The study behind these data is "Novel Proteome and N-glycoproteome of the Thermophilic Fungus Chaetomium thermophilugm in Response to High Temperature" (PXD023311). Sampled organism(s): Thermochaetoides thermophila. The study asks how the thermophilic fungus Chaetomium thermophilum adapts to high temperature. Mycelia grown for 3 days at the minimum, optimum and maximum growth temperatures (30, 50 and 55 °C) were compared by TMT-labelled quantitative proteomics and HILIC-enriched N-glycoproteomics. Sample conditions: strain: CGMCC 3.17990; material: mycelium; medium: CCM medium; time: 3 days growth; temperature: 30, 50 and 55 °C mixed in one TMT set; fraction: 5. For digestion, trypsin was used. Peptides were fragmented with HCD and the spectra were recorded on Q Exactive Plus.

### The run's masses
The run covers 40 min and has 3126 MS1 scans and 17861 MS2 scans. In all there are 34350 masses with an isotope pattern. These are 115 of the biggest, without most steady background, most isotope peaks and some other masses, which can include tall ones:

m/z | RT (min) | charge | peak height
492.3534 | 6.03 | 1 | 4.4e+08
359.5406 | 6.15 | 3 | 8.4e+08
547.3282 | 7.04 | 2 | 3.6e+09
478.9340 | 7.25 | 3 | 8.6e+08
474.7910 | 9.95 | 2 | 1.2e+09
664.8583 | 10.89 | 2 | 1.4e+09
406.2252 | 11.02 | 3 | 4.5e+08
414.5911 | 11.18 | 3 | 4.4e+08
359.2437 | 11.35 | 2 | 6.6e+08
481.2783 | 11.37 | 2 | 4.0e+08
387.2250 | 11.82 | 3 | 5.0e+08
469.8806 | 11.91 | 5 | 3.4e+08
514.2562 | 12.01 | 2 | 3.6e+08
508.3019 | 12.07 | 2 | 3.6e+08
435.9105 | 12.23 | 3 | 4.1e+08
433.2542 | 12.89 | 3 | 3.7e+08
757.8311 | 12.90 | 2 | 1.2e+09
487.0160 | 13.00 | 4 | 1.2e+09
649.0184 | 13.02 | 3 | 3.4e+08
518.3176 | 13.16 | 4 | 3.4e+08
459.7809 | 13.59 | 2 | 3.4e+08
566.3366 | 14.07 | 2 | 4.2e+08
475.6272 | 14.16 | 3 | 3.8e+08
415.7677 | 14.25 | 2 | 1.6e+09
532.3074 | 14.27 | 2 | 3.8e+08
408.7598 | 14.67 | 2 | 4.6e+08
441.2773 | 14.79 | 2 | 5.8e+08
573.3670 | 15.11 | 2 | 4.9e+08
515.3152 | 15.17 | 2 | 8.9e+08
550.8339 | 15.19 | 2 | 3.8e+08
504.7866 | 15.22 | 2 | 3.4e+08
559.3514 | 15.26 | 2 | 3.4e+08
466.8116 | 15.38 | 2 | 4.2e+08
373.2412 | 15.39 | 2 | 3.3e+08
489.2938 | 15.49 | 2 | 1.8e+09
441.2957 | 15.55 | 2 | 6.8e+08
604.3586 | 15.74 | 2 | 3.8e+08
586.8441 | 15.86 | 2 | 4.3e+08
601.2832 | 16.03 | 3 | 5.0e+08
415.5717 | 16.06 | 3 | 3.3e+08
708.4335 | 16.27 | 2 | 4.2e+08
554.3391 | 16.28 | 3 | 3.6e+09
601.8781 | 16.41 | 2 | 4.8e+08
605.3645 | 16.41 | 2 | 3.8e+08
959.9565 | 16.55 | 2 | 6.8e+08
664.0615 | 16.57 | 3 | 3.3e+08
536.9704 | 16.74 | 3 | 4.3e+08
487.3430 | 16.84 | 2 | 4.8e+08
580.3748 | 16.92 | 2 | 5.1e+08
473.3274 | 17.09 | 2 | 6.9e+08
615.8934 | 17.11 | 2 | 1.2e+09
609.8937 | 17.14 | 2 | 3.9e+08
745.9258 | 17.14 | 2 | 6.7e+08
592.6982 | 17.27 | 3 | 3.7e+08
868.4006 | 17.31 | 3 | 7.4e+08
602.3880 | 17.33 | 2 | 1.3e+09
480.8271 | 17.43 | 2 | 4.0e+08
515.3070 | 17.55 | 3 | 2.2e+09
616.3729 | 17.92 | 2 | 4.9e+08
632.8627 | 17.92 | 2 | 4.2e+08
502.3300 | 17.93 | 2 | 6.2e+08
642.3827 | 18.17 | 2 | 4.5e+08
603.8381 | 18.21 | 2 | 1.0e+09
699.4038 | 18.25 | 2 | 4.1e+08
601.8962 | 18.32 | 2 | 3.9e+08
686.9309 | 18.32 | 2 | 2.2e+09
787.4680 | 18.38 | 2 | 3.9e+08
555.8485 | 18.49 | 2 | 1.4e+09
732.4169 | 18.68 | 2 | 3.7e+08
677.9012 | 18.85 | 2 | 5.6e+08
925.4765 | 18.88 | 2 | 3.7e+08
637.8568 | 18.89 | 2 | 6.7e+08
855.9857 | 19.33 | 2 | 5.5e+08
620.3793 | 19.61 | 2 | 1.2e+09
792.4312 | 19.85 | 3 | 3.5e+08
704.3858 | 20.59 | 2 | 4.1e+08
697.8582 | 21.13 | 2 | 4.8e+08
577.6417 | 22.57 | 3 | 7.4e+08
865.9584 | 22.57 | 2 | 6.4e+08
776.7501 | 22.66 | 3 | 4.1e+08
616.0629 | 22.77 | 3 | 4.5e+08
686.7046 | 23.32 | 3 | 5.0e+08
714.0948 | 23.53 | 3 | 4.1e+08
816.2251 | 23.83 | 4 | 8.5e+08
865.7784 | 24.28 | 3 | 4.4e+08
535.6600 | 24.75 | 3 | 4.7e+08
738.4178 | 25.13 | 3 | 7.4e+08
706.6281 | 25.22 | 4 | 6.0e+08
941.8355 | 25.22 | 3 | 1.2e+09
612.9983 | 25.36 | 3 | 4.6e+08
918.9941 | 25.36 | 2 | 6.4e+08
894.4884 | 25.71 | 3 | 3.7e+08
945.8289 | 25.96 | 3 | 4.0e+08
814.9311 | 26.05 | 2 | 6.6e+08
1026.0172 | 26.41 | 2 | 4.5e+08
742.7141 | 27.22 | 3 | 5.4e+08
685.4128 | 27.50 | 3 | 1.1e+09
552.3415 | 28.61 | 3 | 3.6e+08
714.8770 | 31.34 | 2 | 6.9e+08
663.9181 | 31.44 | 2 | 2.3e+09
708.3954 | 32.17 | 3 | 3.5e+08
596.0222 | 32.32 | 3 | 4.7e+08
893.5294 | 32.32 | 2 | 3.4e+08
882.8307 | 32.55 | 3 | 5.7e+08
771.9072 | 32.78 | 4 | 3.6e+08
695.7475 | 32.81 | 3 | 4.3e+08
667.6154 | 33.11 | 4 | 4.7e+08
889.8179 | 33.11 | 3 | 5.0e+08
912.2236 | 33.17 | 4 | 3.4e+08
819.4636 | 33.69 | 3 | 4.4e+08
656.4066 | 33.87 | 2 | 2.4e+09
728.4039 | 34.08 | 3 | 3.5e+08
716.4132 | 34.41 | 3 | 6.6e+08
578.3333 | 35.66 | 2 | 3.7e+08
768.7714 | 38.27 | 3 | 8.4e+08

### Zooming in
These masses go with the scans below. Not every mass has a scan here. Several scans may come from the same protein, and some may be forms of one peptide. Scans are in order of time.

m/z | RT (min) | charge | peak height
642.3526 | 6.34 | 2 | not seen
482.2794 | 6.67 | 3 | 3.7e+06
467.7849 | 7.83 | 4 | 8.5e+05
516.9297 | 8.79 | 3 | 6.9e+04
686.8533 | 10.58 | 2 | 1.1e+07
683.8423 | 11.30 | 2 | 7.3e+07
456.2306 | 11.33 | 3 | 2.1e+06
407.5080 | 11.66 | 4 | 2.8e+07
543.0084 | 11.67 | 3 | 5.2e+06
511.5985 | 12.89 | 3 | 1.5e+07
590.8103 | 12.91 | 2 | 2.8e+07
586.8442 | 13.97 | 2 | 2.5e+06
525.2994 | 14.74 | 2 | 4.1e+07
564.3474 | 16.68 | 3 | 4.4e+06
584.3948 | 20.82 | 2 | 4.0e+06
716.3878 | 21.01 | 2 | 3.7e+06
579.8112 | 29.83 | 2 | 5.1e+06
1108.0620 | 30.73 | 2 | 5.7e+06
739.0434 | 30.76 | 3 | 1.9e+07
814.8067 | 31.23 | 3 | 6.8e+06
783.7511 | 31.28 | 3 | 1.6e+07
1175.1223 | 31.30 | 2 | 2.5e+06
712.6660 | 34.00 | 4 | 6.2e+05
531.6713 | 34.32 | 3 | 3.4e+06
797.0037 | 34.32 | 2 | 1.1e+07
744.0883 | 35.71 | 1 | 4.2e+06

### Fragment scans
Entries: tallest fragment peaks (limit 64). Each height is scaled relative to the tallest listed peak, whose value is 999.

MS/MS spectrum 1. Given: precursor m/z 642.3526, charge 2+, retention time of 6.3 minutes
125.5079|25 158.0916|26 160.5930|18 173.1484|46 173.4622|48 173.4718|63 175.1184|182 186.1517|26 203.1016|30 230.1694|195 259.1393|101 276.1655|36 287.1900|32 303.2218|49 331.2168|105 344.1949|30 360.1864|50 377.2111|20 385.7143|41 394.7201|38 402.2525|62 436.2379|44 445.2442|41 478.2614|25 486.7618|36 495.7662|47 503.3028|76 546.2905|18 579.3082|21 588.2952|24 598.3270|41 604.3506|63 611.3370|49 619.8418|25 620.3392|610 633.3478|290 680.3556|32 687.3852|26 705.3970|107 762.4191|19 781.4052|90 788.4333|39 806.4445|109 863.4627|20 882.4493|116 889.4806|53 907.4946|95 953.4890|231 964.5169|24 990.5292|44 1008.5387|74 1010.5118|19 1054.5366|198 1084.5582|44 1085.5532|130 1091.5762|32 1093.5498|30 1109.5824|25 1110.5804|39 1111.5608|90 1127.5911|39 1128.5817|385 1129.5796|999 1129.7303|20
Best candidate: (tmt)-TATTTTTTTR - 0.99
Annotation:
175.1184  y1
276.1655  y2
377.2111  y3
478.2614  y4
579.3082  y5
680.3556  y6
781.4052  y7
882.4493  y8
953.4890  y9
331.2168  b1
402.2525  b2
503.3028  b3
604.3506  b4
705.3970  b5
806.4445  b6
907.4946  b7
1008.5387  b8
1109.5824  b9
158.0916  y1-NH3
259.1393  y2-NH3
360.1864  y3-NH3
687.3852  b5-H2O
788.4333  b6-H2O
889.4806  b7-H2O
990.5292  b8-H2O
1091.5762  b9-H2O
303.2218  a1
633.3478  precursor-H2O²⁺
230.1694  intact tag

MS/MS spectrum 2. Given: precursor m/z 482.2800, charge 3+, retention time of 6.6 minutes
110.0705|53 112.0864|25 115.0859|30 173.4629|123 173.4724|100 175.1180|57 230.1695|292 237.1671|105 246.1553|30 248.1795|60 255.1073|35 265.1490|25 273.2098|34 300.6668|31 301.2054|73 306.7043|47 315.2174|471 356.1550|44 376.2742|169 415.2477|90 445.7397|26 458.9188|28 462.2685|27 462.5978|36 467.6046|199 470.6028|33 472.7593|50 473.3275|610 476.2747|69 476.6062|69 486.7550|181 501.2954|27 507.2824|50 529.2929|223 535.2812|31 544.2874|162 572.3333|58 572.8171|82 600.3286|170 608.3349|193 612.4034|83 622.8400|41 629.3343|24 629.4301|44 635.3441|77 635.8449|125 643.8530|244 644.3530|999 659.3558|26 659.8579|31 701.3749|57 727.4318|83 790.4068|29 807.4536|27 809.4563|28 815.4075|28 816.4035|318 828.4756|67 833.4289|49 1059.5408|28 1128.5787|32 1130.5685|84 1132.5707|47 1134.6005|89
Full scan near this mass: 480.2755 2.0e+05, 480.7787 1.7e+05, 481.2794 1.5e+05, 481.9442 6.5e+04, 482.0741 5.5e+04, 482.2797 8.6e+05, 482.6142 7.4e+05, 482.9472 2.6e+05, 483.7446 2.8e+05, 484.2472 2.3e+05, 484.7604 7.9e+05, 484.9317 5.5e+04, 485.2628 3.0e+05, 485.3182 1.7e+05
Best candidate: (tmt)-ANNATDRPK(tmt) - 0.99
Annotation:
376.2742  y1
473.3275  y2
237.1671  y2²⁺
629.4301  y3
315.2174  y3²⁺
572.8171  y8²⁺
301.2054  b1
415.2477  b2
529.2929  b3
600.3286  b4
701.3749  b5
816.4035  b6
486.7550  b7²⁺
535.2812  b8²⁺
612.4034  y3-NH3
306.7043  y3-NH3²⁺
727.4318  y4-NH3
828.4756  y5-NH3
507.2824  y7-NH3²⁺
273.2098  a1
501.2954  a3
572.3333  a4
476.2747  precursor-H2O³⁺
476.6062  precursor-NH3³⁺
112.0864  imm(R-NH3)
230.1695  intact tag

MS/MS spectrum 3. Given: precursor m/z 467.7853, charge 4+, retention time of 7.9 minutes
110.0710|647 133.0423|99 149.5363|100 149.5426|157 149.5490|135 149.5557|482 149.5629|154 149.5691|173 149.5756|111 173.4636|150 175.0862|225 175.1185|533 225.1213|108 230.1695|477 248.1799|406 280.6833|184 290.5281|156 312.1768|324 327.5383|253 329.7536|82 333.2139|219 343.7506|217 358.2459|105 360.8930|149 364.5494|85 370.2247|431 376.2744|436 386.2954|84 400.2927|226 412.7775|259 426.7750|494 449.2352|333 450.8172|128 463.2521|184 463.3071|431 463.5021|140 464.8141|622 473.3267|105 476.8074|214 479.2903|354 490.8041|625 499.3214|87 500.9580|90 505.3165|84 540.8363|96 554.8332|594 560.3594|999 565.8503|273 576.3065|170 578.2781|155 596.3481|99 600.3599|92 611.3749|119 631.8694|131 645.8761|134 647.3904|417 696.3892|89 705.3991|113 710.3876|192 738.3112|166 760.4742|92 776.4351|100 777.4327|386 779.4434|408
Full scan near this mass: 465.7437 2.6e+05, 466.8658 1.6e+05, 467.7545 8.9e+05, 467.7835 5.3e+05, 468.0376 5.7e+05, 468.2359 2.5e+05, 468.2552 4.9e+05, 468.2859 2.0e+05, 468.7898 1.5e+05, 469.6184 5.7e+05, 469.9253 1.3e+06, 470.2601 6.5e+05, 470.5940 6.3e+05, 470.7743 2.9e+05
Best candidate: (tmt)-K(tmt)QHQQLSPSK(tmt) - 0.99
Annotation:
376.2744  y1
463.3071  y2
560.3594  y3
280.6833  y3²⁺
647.3904  y4
760.4742  y5
358.2459  b2²⁺
426.7750  b3²⁺
490.8041  b4²⁺
327.5383  b4³⁺
554.8332  b5²⁺
370.2247  b5³⁺
611.3749  b6²⁺
110.0710  imm(H)
230.1695  intact tag

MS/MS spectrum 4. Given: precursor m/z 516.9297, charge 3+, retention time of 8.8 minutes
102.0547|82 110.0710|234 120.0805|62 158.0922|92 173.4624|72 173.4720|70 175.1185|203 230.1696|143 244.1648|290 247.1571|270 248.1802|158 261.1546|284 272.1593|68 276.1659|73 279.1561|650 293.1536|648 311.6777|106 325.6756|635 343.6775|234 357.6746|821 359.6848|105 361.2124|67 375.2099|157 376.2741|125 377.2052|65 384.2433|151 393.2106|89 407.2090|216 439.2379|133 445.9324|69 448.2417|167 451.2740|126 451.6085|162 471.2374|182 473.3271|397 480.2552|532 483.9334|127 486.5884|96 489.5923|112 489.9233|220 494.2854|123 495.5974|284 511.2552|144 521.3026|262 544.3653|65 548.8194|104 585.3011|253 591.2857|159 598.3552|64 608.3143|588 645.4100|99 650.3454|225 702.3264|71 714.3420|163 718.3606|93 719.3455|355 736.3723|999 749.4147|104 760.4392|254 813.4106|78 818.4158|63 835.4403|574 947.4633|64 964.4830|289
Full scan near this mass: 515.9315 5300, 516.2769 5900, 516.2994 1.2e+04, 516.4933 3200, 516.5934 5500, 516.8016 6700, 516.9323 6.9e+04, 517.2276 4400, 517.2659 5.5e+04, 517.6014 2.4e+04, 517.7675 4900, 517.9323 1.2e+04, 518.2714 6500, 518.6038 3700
Best candidate: (tmt)-M(ox)AHEVQQGFTR - 0.99
Annotation:
175.1185  y1
276.1659  y2
480.2552  y4
608.3143  y5
736.3723  y6
835.4403  y7
964.4830  y8
377.2052  b1
448.2417  b2
585.3011  b3
293.1536  b3²⁺
714.3420  b4
357.6746  b4²⁺
813.4106  b5
407.2090  b5²⁺
471.2374  b6²⁺
158.0922  y1-NH3
591.2857  y5-NH3
718.3606  y6-H2O
719.3455  y6-NH3
359.6848  y6-H2O²⁺
818.4158  y7-NH3
947.4633  y8-NH3
384.2433  b2-CH4SO
521.3026  b3-CH4SO
650.3454  b4-CH4SO
749.4147  b5-CH4SO
495.5974  precursor-CH4SO³⁺
511.2552  precursor-NH3³⁺
102.0547  imm(E)
110.0710  imm(H)
120.0805  imm(F)
230.1696  intact tag

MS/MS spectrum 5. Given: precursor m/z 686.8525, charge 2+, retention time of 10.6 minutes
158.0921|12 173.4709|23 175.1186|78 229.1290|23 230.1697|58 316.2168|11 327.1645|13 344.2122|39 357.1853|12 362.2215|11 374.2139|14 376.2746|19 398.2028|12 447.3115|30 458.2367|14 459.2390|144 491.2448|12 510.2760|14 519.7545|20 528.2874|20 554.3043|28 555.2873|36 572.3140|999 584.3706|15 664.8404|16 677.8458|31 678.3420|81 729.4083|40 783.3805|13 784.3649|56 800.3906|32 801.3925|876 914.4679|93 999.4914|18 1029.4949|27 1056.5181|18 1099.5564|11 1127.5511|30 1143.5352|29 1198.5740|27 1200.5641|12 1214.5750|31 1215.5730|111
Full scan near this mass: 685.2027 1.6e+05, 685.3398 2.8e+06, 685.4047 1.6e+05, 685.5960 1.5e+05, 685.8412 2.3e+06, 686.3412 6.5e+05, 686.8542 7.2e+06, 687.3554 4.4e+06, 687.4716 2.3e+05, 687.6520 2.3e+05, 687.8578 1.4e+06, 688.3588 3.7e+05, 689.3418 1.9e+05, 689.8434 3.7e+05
Best candidate: (tmt)-NDLNDPTGAAR - 0.85; (tmt)-NDNLDPTGAAR - 0.10
Annotation (first sequence):
175.1186  y1
374.2139  y4
914.4679  y9
1029.4949  y10
344.2122  b1
459.2390  b2
801.3925  b5
999.4914  b7
1056.5181  b8
1127.5511  b9
158.0921  y1-NH3
229.1290  y2-NH3
357.1853  y4-NH3
458.2367  y5-NH3
783.3805  b5-H2O
784.3649  b5-NH3
316.2168  a1
1099.5564  a9
677.8458  precursor-H2O²⁺
678.3420  precursor-NH3²⁺
327.1645  internal-PTGA
398.2028  internal-PTGAA
230.1697  intact tag

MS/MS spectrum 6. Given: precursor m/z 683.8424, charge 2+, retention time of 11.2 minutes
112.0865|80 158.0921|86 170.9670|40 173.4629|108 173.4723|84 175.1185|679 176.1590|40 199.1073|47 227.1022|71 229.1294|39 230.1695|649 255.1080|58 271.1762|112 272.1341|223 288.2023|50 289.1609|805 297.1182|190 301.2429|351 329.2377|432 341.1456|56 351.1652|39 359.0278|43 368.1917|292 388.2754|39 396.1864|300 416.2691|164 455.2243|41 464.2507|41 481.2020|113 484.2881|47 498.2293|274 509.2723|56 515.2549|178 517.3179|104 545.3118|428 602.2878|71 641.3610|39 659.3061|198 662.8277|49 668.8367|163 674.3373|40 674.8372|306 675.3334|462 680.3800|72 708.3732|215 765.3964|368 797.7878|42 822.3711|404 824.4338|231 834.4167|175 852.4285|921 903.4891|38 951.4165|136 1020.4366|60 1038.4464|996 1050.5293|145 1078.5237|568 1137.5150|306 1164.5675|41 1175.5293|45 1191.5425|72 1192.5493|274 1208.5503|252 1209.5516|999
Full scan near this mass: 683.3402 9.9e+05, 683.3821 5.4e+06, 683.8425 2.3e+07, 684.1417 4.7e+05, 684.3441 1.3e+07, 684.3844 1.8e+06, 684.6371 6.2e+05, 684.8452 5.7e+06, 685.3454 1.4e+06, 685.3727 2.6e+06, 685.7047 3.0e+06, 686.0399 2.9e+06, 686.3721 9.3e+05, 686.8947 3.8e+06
Best candidate: (tmt)-VSEYGSPENR - 0.99
Annotation:
175.1185  y1
289.1609  y2
515.2549  y4
602.2878  y5
659.3061  y6
822.3711  y7
951.4165  y8
1038.4464  y9
329.2377  b1
416.2691  b2
545.3118  b3
708.3732  b4
765.3964  b5
852.4285  b6
1078.5237  b8
158.0921  y1-NH3
272.1341  y2-NH3
498.2293  y4-NH3
1020.4366  y9-H2O
834.4167  b6-H2O
1175.5293  b9-NH3
301.2429  a1
388.2754  a2
517.3179  a3
680.3800  a4
824.4338  a6
1050.5293  a8
674.8372  precursor-H2O²⁺
675.3334  precursor-NH3²⁺
199.1073  internal-PE-CO
227.1022  internal-PE
341.1456  internal-PEN
112.0865  imm(R-NH3)
230.1695  intact tag

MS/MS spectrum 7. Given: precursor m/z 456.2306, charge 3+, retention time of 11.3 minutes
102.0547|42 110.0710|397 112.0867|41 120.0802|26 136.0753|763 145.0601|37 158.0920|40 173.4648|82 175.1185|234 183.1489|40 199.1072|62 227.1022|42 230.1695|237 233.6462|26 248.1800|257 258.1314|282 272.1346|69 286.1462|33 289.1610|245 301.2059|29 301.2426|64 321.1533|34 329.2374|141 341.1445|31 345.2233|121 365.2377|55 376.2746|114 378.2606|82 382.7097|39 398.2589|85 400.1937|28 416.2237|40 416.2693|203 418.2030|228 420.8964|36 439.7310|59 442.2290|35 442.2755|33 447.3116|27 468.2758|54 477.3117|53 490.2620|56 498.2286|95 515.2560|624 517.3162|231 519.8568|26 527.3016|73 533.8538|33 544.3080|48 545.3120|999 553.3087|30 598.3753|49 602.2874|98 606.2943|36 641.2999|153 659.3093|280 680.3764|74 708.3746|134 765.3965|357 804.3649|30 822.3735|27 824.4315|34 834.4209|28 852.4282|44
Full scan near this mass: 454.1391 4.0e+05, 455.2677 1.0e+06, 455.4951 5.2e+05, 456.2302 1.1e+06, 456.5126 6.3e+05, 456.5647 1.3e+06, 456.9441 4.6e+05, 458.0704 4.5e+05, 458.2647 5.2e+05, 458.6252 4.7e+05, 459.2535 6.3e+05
Same neutral mass as scan 6, at another charge and at about the same time. The peaks in common include scan 6's b5, b6, y1, y2, y4, y5, y6 and y7.
Best candidate: (tmt)-VSEYGSPENR - 0.99
Annotation:
175.1185  y1
289.1610  y2
418.2030  y3
515.2560  y4
258.1314  y4²⁺
602.2874  y5
659.3093  y6
822.3735  y7
329.2374  b1
416.2693  b2
545.3120  b3
708.3746  b4
765.3965  b5
852.4282  b6
158.0920  y1-NH3
272.1346  y2-NH3
400.1937  y3-H2O
498.2286  y4-NH3
641.2999  y6-H2O
321.1533  y6-H2O²⁺
804.3649  y7-H2O
398.2589  b2-H2O
527.3016  b3-H2O
834.4209  b6-H2O
301.2426  a1
517.3162  a3
680.3764  a4
824.4315  a6
145.0601  internal-GS
199.1072  internal-PE-CO
227.1022  internal-PE
341.1445  internal-PEN
102.0547  imm(E)
112.0867  imm(R-NH3)
136.0753  imm(Y)
230.1695  intact tag

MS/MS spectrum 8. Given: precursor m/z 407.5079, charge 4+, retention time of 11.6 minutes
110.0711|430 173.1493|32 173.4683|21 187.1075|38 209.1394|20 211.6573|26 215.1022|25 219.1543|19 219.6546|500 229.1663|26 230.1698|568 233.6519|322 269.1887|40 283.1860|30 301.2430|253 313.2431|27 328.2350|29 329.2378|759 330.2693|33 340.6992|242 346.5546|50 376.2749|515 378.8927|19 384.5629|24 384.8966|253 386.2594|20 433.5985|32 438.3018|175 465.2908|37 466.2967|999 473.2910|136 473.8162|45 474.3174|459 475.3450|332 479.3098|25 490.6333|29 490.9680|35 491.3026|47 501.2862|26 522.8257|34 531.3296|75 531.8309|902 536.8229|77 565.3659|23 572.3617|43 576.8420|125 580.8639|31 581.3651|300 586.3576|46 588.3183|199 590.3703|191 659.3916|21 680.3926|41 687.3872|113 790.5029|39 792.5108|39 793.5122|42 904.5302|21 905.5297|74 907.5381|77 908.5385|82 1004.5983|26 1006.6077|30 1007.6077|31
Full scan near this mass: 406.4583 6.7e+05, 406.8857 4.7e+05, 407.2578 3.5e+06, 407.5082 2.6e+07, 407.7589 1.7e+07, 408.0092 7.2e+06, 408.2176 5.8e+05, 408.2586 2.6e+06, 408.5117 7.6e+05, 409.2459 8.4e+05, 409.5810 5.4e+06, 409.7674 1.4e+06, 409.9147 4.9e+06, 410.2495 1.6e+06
Best candidate: (tmt)-VHVDK(tmt)DVK(tmt) - 0.99
Annotation:
376.2749  y1
475.3450  y2
590.3703  y3
474.3174  y4²⁺
531.8309  y5²⁺
581.3651  y6²⁺
433.5985  y7³⁺
329.2378  b1
466.2967  b2
233.6519  b2²⁺
565.3659  b3
283.1860  b3²⁺
680.3926  b4
340.6992  b4²⁺
346.5546  b5³⁺
576.8420  b6²⁺
384.8966  b6³⁺
572.3617  y3-H2O
522.8257  y5-H2O²⁺
301.2430  a1
438.3018  a2
187.1075  internal-VD-CO
215.1022  internal-VD
473.2910  internal-DK(tmt)
588.3183  internal-DK(tmt)D
687.3872  internal-VDK(tmt)D
110.0711  imm(H)
230.1698  intact tag

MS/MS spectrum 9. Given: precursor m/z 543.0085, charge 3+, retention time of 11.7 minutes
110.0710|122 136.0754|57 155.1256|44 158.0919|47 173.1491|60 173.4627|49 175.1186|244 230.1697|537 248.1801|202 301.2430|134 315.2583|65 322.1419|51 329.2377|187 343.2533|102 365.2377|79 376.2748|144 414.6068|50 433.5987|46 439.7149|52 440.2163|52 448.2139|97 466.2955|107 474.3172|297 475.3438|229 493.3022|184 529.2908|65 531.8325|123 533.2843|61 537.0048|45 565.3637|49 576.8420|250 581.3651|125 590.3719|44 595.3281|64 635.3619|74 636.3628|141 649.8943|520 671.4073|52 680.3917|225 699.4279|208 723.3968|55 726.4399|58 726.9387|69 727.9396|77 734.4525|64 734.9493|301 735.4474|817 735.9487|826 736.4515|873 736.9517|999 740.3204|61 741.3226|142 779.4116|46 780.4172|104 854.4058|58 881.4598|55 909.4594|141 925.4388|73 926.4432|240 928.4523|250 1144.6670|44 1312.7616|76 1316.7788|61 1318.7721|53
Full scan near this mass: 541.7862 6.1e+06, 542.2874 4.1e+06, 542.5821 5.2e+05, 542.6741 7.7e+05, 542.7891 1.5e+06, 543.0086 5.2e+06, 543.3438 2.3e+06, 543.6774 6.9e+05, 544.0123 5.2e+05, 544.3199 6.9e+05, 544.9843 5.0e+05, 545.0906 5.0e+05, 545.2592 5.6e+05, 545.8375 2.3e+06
Same neutral mass as scan 8, in a different charge state and at about the same time. The peaks in common include that scan's b6²⁺, y1, y2, y3, y4²⁺, y5²⁺, y6²⁺ and y7³⁺.
Best candidate: (tmt)-VHVDK(tmt)DVK(tmt) - 0.99
Annotation:
376.2748  y1
475.3438  y2
590.3719  y3
474.3172  y4²⁺
531.8325  y5²⁺
581.3651  y6²⁺
649.8943  y7²⁺
433.5987  y7³⁺
329.2377  b1
466.2955  b2
565.3637  b3
680.3917  b4
576.8420  b6²⁺
301.2430  a1
537.0048  precursor-H2O³⁺
110.0710  imm(H)
230.1697  intact tag
Apparently also in the isolation window: (tmt)-IYESGER, 2+, precursor 541.79. Ions: y1 175.1186, y4 448.2139, b3 635.3619, y6 740.3204, b5 779.4116

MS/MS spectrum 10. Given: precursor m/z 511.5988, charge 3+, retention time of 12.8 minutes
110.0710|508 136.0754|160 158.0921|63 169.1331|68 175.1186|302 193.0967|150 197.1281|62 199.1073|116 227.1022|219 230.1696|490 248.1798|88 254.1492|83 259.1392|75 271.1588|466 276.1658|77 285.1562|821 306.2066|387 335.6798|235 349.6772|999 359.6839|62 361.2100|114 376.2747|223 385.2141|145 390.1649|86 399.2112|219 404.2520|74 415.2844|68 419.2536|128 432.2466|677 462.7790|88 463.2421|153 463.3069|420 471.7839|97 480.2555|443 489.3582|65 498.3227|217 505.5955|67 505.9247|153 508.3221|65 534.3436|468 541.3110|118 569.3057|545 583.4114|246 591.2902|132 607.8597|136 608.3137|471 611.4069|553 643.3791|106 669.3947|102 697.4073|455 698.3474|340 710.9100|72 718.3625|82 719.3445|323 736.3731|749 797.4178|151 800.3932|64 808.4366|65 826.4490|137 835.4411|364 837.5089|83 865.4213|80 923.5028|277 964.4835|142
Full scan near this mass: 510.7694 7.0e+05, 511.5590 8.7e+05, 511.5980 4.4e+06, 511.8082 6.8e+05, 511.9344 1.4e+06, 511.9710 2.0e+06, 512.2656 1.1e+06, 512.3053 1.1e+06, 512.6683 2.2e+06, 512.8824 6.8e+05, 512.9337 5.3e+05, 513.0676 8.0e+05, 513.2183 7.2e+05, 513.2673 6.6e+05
Relative to scan 4, the neutral mass is about 15.99 Da lighter. The peaks in common include that scan's y1, y2, y4, y5, y6, y7 and y8. Shifted by that mass, divided by the ion's charge: scan 4's b1 to 361.2100, b2 to 432.2466, b3 to 569.3057, b3²⁺ to 285.1562, b4 to 698.3474.
Best candidate: (tmt)-MAHEVQQGFTR - 0.99
Annotation:
175.1186  y1
276.1658  y2
480.2555  y4
608.3137  y5
736.3731  y6
835.4411  y7
964.4835  y8
361.2100  b1
432.2466  b2
569.3057  b3
285.1562  b3²⁺
698.3474  b4
349.6772  b4²⁺
797.4178  b5
399.2112  b5²⁺
463.2421  b6²⁺
158.0921  y1-NH3
259.1392  y2-NH3
591.2902  y5-NH3
718.3625  y6-H2O
719.3445  y6-NH3
359.6839  y6-H2O²⁺
404.2520  a2
541.3110  a3
505.5955  precursor-H2O³⁺
505.9247  precursor-NH3³⁺
110.0710  imm(H)
230.1696  intact tag

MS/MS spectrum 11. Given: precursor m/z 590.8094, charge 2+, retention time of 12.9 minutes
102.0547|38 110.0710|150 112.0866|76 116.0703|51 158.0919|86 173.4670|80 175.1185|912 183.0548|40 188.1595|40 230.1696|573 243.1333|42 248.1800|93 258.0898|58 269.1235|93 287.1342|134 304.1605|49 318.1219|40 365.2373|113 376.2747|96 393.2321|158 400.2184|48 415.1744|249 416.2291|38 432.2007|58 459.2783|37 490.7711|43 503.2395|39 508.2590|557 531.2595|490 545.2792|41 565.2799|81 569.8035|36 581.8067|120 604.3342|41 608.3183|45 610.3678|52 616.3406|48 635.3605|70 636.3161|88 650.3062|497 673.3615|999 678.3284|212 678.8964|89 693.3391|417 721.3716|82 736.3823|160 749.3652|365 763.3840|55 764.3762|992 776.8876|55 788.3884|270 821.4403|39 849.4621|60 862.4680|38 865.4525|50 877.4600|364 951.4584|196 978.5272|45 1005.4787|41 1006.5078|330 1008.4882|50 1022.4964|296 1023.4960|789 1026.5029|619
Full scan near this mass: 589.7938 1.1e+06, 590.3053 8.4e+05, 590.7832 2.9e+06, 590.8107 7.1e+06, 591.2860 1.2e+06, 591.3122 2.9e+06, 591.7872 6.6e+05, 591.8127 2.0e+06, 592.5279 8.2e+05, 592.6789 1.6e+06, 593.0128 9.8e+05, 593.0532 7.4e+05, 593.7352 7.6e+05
Best candidate: (tmt)-YDGAGAIER - 0.99
Annotation:
175.1185  y1
304.1605  y2
616.3406  y6
673.3615  y7
788.3884  y8
393.2321  b1
508.2590  b2
565.2799  b3
636.3161  b4
693.3391  b5
764.3762  b6
877.4600  b7
1006.5078  b8
158.0919  y1-NH3
287.1342  y2-NH3
400.2184  y3-NH3
365.2373  a1
608.3183  a4
736.3823  a6
849.4621  a7
581.8067  precursor-H2O²⁺
243.1333  internal-IE
102.0547  imm(E)
112.0866  imm(R-NH3)
230.1696  intact tag
Apparently also in the isolation window: (tmt)-GEDFAPC(cam)R, 2+, precursor 590.78. Ions: y3 432.2007, y4 503.2395, b3 531.2595, y5 650.3062, b4 678.3284, b5 749.3652

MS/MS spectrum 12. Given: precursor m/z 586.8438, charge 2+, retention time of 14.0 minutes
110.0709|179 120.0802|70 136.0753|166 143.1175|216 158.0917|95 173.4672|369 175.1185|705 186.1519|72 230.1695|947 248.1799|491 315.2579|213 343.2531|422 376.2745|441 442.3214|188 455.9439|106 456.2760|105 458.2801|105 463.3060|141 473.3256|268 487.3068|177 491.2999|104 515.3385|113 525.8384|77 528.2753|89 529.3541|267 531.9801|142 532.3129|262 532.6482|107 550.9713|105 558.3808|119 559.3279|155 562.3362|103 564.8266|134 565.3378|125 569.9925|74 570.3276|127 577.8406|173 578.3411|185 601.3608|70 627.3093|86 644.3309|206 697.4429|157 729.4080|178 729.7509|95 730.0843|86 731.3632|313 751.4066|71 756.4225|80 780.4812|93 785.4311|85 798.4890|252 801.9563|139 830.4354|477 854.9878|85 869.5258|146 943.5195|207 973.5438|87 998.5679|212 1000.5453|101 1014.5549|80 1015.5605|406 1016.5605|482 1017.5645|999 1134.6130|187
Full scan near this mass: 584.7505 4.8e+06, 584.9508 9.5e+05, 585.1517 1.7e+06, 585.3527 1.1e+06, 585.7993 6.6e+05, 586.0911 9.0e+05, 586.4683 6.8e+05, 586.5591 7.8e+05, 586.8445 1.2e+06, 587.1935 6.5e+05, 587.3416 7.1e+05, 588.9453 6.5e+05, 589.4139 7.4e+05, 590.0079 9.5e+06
Best candidate: (tmt)-LVSPATAER - 0.95
Annotation:
175.1185  y1
644.3309  y6
731.3632  y7
830.4354  y8
343.2531  b1
442.3214  b2
529.3541  b3
697.4429  b5
798.4890  b6
869.5258  b7
998.5679  b8
158.0917  y1-NH3
627.3093  y6-NH3
780.4812  b6-H2O
315.2579  a1
577.8406  precursor-H2O²⁺
230.1695  intact tag
578.3411  precursor-H2O²⁺+i

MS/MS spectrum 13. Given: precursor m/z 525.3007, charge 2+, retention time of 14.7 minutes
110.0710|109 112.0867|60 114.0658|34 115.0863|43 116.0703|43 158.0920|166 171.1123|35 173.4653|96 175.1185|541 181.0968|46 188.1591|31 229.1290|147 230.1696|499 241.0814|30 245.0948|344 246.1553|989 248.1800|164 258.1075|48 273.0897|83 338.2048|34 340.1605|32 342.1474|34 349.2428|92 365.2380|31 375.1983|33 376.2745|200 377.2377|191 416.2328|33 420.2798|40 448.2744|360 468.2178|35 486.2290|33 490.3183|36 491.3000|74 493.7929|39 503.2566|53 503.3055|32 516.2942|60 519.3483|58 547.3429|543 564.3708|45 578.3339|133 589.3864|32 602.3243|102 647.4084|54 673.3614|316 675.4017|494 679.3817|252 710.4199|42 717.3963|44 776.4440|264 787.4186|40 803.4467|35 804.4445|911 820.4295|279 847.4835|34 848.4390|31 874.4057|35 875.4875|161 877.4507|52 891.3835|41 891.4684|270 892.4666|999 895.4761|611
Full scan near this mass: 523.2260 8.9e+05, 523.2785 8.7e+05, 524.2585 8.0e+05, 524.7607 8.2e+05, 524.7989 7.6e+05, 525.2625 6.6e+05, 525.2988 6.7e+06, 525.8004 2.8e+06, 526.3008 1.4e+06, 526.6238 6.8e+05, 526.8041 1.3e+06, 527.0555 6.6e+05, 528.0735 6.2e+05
Best candidate: (tmt)-FAVQEAR - 0.99
Annotation:
175.1185  y1
246.1553  y2
375.1983  y3
503.2566  y4
602.3243  y5
673.3614  y6
377.2377  b1
448.2744  b2
547.3429  b3
675.4017  b4
804.4445  b5
875.4875  b6
158.0920  y1-NH3
229.1290  y2-NH3
486.2290  y4-NH3
787.4186  b5-NH3
349.2428  a1
420.2798  a2
519.3483  a3
647.4084  a4
776.4440  a5
847.4835  a6
516.2942  precursor-H2O²⁺
171.1123  internal-AV
258.1075  internal-QE
112.0867  imm(R-NH3)
230.1696  intact tag

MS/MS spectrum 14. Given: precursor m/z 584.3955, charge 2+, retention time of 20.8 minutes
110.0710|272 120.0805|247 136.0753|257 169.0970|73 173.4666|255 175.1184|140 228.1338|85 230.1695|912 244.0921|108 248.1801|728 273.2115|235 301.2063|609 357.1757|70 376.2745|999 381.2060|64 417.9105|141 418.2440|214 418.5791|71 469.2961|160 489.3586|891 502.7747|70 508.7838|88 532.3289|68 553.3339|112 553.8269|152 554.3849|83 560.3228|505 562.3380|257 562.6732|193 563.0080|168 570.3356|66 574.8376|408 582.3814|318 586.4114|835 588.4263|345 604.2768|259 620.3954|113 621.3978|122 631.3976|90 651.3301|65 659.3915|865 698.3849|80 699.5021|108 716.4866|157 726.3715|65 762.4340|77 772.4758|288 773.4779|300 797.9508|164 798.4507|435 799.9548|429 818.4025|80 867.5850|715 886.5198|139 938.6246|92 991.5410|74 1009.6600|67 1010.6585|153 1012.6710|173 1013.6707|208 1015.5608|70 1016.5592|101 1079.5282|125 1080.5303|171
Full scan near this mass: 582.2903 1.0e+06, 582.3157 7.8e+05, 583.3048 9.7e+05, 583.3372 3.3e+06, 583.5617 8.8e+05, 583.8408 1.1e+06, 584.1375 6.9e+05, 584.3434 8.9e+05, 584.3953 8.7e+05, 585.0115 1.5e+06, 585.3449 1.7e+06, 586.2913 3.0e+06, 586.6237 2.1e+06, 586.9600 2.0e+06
Best candidate: (tmt)-APALPIK(tmt) - 0.95
Annotation:
376.2745  y1
489.3586  y2
586.4114  y3
699.5021  y4
867.5850  y6
301.2063  b1
469.2961  b3
582.3814  b4
273.2115  a1
554.3849  a4
230.1695  intact tag

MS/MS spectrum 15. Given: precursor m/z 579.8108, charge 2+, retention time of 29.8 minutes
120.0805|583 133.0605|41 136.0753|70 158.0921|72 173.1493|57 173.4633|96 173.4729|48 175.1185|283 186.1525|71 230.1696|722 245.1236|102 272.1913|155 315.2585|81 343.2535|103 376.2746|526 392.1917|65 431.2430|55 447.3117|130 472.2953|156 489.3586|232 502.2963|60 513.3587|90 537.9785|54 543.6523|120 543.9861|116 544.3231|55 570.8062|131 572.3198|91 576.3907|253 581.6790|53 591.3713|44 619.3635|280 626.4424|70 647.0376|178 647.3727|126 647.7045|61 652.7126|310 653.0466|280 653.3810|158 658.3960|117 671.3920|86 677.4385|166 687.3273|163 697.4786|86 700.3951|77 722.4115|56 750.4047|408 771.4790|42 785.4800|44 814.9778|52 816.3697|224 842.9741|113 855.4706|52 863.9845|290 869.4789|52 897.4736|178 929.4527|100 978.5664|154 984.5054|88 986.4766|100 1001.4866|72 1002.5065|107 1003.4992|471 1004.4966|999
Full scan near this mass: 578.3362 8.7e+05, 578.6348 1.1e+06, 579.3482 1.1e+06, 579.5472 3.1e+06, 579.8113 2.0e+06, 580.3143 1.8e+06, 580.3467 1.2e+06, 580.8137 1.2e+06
Best candidate: (tmt)-IEFMFSR - 0.99
Annotation:
175.1185  y1
687.3273  y5
816.3697  y6
343.2535  b1
472.2953  b2
619.3635  b3
750.4047  b4
897.4736  b5
984.5054  b6
158.0921  y1-NH3
245.1236  y2-NH3
392.1917  y3-NH3
315.2585  a1
591.3713  a3
722.4115  a4
869.4789  a5
570.8062  precursor-H2O²⁺
120.0805  imm(F)
230.1696  intact tag

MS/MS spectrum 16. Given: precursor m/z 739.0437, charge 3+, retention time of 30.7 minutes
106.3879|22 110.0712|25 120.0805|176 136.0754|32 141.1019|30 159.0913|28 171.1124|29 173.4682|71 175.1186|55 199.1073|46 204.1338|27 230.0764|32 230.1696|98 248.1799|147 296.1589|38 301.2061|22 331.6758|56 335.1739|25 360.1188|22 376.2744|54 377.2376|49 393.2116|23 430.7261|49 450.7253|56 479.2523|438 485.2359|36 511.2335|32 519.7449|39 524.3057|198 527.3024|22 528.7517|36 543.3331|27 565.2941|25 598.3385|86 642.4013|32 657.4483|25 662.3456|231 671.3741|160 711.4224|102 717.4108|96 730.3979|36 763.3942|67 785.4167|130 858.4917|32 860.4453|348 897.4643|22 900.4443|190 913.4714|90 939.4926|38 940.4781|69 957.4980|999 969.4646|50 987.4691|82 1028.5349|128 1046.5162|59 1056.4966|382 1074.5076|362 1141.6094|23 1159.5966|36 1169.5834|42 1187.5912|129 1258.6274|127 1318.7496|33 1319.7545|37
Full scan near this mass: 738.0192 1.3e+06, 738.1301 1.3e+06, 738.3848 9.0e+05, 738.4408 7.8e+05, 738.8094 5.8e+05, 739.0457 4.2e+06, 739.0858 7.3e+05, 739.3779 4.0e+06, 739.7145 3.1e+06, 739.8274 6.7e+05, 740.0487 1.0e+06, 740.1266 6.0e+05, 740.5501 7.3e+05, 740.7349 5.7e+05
Best candidate: (tmt)-FFFNDSSLAPPTPSTTTR - 0.99
Annotation:
175.1186  y1
565.2941  y5
662.3456  y6
331.6758  y6²⁺
763.3942  y7
860.4453  y8
430.7261  y8²⁺
957.4980  y9
479.2523  y9²⁺
1028.5349  y10
1141.6094  y11
377.2376  b1
524.3057  b2
671.3741  b3
785.4167  b4
900.4443  b5
987.4691  b6
1074.5076  b7
1187.5912  b8
1258.6274  b9
939.4926  y9-H2O
940.4781  y9-NH3
969.4646  b6-H2O
1056.4966  b7-H2O
1169.5834  b8-H2O
1046.5162  a7
1159.5966  a8
171.1124  internal-PT-CO
199.1073  internal-PT
230.0764  internal-ND
296.1589  internal-PPT
393.2116  internal-PPTP
120.0805  imm(F)
230.1696  intact tag

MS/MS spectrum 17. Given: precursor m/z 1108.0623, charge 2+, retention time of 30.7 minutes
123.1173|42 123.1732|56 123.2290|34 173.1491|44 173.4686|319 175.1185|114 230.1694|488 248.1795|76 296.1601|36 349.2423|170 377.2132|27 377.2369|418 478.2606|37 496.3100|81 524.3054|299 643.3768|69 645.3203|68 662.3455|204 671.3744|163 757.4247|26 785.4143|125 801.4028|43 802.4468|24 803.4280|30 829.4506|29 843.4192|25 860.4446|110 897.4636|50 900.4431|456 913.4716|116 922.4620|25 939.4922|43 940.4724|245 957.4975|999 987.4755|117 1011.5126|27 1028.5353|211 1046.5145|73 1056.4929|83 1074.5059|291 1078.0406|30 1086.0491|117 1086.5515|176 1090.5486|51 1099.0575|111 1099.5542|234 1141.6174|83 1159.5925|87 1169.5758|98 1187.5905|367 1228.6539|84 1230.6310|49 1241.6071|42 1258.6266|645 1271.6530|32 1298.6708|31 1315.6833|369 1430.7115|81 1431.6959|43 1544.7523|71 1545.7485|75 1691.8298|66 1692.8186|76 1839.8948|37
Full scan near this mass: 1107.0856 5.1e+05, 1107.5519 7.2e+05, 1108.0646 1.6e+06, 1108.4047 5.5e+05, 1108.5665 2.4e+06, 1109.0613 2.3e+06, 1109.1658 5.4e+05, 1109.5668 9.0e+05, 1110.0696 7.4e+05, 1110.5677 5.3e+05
The same neutral mass as scan 16, at another charge and at about the same time. The peaks in common include scan 16's b8, b9, y1, y6, y8, y9, y10 and y11.
Best candidate: (tmt)-FFFNDSSLAPPTPSTTTR - 0.99
Annotation:
175.1185  y1
377.2132  y3
478.2606  y4
662.3455  y6
860.4446  y8
957.4975  y9
1028.5353  y10
1141.6174  y11
1228.6539  y12
1315.6833  y13
1430.7115  y14
1544.7523  y15
1691.8298  y16
377.2369  b1
524.3054  b2
671.3744  b3
785.4143  b4
900.4431  b5
987.4755  b6
1074.5059  b7
1187.5905  b8
1258.6266  b9
645.3203  y6-NH3
843.4192  y8-NH3
939.4922  y9-H2O
940.4724  y9-NH3
1011.5126  y10-NH3
1056.4929  b7-H2O
1169.5758  b8-H2O
1241.6071  b9-NH3
349.2423  a1
496.3100  a2
643.3768  a3
757.4247  a4
1046.5145  a7
1159.5925  a8
1230.6310  a9
1099.0575  precursor-H2O²⁺
1099.5542  precursor-NH3²⁺
296.1601  internal-PPT
230.1694  intact tag
1545.7485  y15+i

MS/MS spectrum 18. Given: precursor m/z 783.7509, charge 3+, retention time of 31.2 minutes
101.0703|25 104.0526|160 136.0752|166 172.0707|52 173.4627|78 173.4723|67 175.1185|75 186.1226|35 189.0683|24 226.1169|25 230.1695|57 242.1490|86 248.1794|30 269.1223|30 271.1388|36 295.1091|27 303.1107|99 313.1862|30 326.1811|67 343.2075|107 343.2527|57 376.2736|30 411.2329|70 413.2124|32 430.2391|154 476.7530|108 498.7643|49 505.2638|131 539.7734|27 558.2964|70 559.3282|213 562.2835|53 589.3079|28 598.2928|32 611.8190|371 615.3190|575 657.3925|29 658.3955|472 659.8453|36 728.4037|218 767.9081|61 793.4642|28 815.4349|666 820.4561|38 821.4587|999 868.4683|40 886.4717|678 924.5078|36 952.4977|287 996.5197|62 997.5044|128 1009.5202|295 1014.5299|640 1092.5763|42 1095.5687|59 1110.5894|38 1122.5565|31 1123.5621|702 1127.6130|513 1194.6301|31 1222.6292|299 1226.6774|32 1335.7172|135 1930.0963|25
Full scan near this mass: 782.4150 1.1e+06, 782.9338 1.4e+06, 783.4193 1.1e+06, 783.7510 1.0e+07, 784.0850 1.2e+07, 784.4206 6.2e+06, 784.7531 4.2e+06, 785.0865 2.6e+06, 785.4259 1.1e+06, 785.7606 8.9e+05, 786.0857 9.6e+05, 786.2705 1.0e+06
Best candidate: (tmt)-ITDVYMGNVLQASIGQSPAR - 0.99
Annotation:
175.1185  y1
343.2075  y3
430.2391  y4
558.2964  y5
615.3190  y6
728.4037  y7
815.4349  y8
886.4717  y9
1014.5299  y10
1127.6130  y11
1226.6774  y12
343.2527  b1
559.3282  b3
658.3955  b4
821.4587  b5
952.4977  b6
1009.5202  b7
1123.5621  b8
1222.6292  b9
1335.7172  b10
326.1811  y3-NH3
413.2124  y4-NH3
271.1388  y5-NH3²⁺
598.2928  y6-NH3
868.4683  y9-H2O
996.5197  y10-H2O
997.5044  y10-NH3
498.7643  y10-H2O²⁺
1110.5894  y11-NH3
793.4642  a5
924.5078  a6
1095.5687  a8
1194.6301  a9
172.0707  internal-GN
189.0683  internal-MG
242.1490  internal-LQ
295.1091  internal-YM
303.1107  internal-MGN
313.1862  internal-LQA
101.0703  imm(Q)
104.0526  imm(M)
136.0752  imm(Y)
230.1695  intact tag

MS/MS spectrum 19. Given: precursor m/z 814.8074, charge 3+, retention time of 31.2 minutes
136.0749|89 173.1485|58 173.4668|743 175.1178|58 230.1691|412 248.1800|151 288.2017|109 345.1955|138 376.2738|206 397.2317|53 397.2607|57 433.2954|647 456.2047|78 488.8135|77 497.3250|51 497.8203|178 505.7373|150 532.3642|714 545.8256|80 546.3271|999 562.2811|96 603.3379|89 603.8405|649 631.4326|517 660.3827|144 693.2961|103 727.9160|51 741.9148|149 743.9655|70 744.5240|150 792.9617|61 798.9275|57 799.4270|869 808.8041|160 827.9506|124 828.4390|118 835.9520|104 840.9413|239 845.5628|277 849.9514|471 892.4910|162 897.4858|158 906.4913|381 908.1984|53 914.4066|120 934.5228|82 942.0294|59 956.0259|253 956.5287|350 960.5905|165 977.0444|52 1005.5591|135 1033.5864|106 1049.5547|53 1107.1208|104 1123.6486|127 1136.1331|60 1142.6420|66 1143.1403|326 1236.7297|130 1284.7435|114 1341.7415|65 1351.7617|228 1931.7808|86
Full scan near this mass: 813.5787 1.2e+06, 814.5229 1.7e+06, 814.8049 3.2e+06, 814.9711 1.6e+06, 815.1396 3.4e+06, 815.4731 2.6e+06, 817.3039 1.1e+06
Best candidate: (tmt)-FLK(tmt)EN(deam)DLYDTLVVGK(tmt) - 0.99
Annotation:
376.2738  y1
433.2954  y2
532.3642  y3
631.4326  y4
845.5628  y6
960.5905  y7
1123.6486  y8
1236.7297  y9
1351.7617  y10
977.0444  y13²⁺
1033.5864  y14²⁺
488.8135  b4²⁺
546.3271  b5²⁺
603.8405  b6²⁺
660.3827  b7²⁺
741.9148  b8²⁺
799.4270  b9²⁺
849.9514  b10²⁺
906.4913  b11²⁺
956.0259  b12²⁺
1005.5591  b13²⁺
840.9413  b10-H2O²⁺
897.4858  b11-H2O²⁺
808.8041  precursor-H2O³⁺
136.0749  imm(Y)
230.1691  intact tag
956.5287  b12²⁺+i

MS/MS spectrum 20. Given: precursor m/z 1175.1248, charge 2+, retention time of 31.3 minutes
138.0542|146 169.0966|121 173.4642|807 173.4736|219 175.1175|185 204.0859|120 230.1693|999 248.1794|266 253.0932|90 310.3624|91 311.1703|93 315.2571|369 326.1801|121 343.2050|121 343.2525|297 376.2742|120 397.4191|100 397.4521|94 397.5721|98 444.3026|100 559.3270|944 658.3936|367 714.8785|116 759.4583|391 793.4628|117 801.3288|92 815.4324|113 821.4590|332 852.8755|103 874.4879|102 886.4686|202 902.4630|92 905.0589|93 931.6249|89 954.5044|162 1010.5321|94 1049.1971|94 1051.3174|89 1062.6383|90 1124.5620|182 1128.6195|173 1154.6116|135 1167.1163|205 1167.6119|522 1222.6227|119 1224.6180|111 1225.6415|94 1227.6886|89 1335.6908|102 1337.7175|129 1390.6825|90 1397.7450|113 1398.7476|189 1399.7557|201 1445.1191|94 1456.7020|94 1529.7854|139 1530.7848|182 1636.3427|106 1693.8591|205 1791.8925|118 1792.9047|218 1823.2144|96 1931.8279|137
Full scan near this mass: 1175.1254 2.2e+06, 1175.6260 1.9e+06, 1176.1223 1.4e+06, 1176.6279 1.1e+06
Same neutral mass as scan 18, at another charge and at about the same time. The peaks in common include that scan's b4, b5, b9, b10, y1, y3, y8 and y9.
Best candidate: (tmt)-ITDVYMGNVLQASIGQSPAR - 0.99
Annotation:
175.1175  y1
343.2050  y3
815.4324  y8
886.4686  y9
1397.7450  y14
343.2525  b1
444.3026  b2
559.3270  b3
658.3936  b4
821.4590  b5
1222.6227  b9
1335.6908  b10
326.1801  y3-NH3
315.2571  a1
793.4628  a5
230.1693  intact tag
1398.7476  y14+i
1399.7557  y14+2i

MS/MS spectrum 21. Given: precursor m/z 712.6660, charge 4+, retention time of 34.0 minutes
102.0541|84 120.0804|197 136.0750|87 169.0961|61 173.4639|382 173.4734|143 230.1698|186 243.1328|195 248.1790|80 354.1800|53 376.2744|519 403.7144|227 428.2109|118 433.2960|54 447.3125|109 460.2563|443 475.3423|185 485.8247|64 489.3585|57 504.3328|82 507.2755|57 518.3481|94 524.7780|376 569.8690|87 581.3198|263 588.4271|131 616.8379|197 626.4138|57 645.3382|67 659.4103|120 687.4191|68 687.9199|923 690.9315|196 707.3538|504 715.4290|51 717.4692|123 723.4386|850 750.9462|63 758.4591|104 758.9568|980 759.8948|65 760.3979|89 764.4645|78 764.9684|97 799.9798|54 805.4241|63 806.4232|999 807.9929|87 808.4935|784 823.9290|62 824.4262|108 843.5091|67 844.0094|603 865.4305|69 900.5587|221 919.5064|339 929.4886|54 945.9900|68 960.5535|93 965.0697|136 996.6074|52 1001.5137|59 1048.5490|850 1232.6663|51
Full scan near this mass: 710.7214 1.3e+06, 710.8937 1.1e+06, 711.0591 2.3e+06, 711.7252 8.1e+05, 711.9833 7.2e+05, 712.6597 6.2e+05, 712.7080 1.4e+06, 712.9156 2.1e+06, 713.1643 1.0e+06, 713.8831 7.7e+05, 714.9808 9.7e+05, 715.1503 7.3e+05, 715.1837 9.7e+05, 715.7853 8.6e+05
Best candidate: (tmt)-NYAEVIEIAVAAGK(tmt)NEELVK(tmt) - 0.99
Annotation:
376.2744  y1
475.3423  y2
588.4271  y3
717.4692  y4
960.5535  y6
659.4103  y7²⁺
687.9199  y8²⁺
723.4386  y9²⁺
758.9568  y10²⁺
808.4935  y11²⁺
844.0094  y12²⁺
900.5587  y13²⁺
965.0697  y14²⁺
507.2755  b2
707.3538  b4
806.4232  b5
919.5064  b6
1048.5490  b7
1232.6663  b9
799.9798  y11-NH3²⁺
243.1328  internal-IE
102.0541  imm(E)
136.0750  imm(Y)
230.1698  intact tag

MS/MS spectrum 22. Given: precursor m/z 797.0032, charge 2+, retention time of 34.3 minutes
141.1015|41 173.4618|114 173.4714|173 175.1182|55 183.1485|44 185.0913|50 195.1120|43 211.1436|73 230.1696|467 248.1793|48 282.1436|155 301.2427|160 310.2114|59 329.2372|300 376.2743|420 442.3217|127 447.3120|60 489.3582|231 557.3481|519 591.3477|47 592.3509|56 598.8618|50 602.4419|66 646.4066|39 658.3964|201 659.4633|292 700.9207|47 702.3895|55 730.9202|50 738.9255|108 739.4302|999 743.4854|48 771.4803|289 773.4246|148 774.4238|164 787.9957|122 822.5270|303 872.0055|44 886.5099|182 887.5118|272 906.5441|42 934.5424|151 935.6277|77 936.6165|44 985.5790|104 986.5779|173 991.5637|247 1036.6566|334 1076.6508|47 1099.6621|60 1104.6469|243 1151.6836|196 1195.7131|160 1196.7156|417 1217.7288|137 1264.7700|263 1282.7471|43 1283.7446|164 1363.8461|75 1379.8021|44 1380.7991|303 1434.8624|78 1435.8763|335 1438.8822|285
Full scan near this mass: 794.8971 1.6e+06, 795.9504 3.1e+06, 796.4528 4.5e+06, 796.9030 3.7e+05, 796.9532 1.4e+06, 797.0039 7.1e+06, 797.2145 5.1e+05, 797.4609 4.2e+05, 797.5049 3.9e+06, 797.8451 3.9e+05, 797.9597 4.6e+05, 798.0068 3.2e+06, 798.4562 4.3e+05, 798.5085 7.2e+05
Best candidate: (tmt)-VLDTLYGIIK(tmt) - 0.99
Annotation:
376.2743  y1
489.3582  y2
602.4419  y3
659.4633  y4
822.5270  y5
1036.6566  y7
1151.6836  y8
1264.7700  y9
329.2372  b1
442.3217  b2
557.3481  b3
658.3964  b4
771.4803  b5
934.5424  b6
991.5637  b7
1104.6469  b8
1217.7288  b9
301.2427  a1
743.4854  a5
906.5441  a6
1076.6508  a8
787.9957  precursor-H2O²⁺
230.1696  intact tag

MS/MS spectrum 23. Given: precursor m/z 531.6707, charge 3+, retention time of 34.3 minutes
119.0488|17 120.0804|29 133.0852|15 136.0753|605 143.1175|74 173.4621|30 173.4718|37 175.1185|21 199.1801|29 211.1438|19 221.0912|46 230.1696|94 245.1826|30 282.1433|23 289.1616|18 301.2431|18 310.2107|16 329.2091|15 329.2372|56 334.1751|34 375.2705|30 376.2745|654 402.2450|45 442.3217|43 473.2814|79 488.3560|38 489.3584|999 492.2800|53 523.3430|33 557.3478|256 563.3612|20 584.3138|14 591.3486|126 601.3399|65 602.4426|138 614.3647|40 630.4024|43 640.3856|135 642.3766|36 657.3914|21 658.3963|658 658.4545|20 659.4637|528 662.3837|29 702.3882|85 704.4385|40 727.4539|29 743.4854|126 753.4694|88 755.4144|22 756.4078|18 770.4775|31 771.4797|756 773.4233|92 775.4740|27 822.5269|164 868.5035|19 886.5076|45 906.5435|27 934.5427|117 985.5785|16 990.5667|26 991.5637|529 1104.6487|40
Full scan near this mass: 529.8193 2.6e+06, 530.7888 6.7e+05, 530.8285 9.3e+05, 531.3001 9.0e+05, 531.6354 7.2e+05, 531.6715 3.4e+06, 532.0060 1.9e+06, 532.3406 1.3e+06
The same neutral mass as scan 22, at another charge and at about the same time. Recurring here: that scan's b6, b7, b8, y1, y2, y3, y4 and y5.
Best candidate: (tmt)-VLDTLYGIIK(tmt) - 0.99
Annotation:
376.2745  y1
489.3584  y2
245.1826  y2²⁺
602.4426  y3
659.4637  y4
822.5269  y5
329.2372  b1
442.3217  b2
557.3478  b3
658.3963  b4
771.4797  b5
934.5427  b6
991.5637  b7
1104.6487  b8
640.3856  b4-H2O
753.4694  b5-H2O
301.2431  a1
630.4024  a4
743.4854  a5
906.5435  a6
221.0912  internal-YG
334.1751  internal-LYG
136.0753  imm(Y)
230.1696  intact tag

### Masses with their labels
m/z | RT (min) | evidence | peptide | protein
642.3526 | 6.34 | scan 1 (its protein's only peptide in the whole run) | (tmt)-TATTTTTTTR | Fatty acid desaturase domain-containing protein (G0SFQ7) (rests on one peptide)
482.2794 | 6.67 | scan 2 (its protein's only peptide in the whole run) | (tmt)-ANNATDRPK(tmt) | Putative mRNA transport regulator (Mtr10) protein (G0S8J1) (rests on one peptide)
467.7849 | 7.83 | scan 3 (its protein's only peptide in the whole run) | (tmt)-K(tmt)QHQQLSPSK(tmt) | Uncharacterized protein (G0S9P1) (rests on one peptide)
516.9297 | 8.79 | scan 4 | (tmt)-M(ox)AHEVQQGFTR | FAR1 domain-containing protein (G0SFM8)
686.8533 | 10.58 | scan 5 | (tmt)-NDLNDPTGAAR | mRNA 3'-end-processing protein RNA14 (G0S2D8)
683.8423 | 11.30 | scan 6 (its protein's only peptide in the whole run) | (tmt)-VSEYGSPENR | Thiosulfate sulfurtransferase-like protein (G0SAW7) (rests on one peptide)
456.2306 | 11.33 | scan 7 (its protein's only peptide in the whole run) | (tmt)-VSEYGSPENR | Thiosulfate sulfurtransferase-like protein (G0SAW7) (rests on one peptide)
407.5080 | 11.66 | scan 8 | (tmt)-VHVDK(tmt)DVK(tmt) | Putative transcription factor (G0S7M9)
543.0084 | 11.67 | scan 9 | (tmt)-VHVDK(tmt)DVK(tmt) | Putative transcription factor (G0S7M9)
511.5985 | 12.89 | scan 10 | (tmt)-MAHEVQQGFTR | FAR1 domain-containing protein (G0SFM8)
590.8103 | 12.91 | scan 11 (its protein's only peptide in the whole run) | (tmt)-YDGAGAIER | Phosphoribosylglycinamide formyltransferase (G0SH82) (rests on one peptide)
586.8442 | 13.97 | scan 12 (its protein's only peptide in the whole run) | (tmt)-LVSPATAER | xanthine dehydrogenase (G0RZ31) (rests on one peptide)
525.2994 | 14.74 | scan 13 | (tmt)-FAVQEAR | FAR1 domain-containing protein (G0SFM8)
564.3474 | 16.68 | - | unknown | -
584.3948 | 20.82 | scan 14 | (tmt)-APALPIK(tmt) | Clathrin heavy chain (G0SHQ1)
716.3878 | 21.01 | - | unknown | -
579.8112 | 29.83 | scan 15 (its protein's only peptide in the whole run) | (tmt)-IEFMFSR | Uncharacterized protein (G0SB98) (rests on one peptide)
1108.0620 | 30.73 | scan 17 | (tmt)-FFFNDSSLAPPTPSTTTR | Putative transcription factor (G0S7M9)
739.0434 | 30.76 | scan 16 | (tmt)-FFFNDSSLAPPTPSTTTR | Putative transcription factor (G0S7M9)
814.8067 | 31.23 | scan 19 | (tmt)-FLK(tmt)EN(deam)DLYDTLVVGK(tmt) | Clathrin heavy chain (G0SHQ1)
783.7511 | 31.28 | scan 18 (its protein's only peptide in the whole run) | (tmt)-ITDVYMGNVLQASIGQSPAR | acetyl-CoA C-acetyltransferase (G0S665) (rests on one peptide)
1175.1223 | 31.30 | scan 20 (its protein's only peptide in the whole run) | (tmt)-ITDVYMGNVLQASIGQSPAR | acetyl-CoA C-acetyltransferase (G0S665) (rests on one peptide)
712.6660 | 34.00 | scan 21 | (tmt)-NYAEVIEIAVAAGK(tmt)NEELVK(tmt) | Clathrin heavy chain (G0SHQ1)
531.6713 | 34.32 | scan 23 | (tmt)-VLDTLYGIIK(tmt) | mRNA 3'-end-processing protein RNA14 (G0S2D8)
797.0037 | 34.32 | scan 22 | (tmt)-VLDTLYGIIK(tmt) | mRNA 3'-end-processing protein RNA14 (G0S2D8)
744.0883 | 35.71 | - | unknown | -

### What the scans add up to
- Scans 4, 10 and 13: 2 peptides of FAR1 domain-containing protein (CTHT_0071410, G0SFM8, Chaetomium thermophilum). These scans cover residues 352-358 and 391-401 of its 513 residues.
- Scans 5, 22 and 23: 2 peptides of mRNA 3'-end-processing protein RNA14 (CTHT_0016880, G0S2D8, Chaetomium thermophilum). These scans cover residues 256-266 and 526-535 of its 1112 residues.
- Scans 8, 9, 16 and 17: 2 peptides of Putative transcription factor (CTHT_0036900, G0S7M9, Chaetomium thermophilum). These scans cover residues 183-200 and 295-302 of its 438 residues.
- Scans 14, 19 and 21: 3 peptides of Clathrin heavy chain (CTHT_0072960, G0SHQ1, Chaetomium thermophilum). These scans cover residues 2-8, 901-915 and 1144-1163 of its 1682 residues.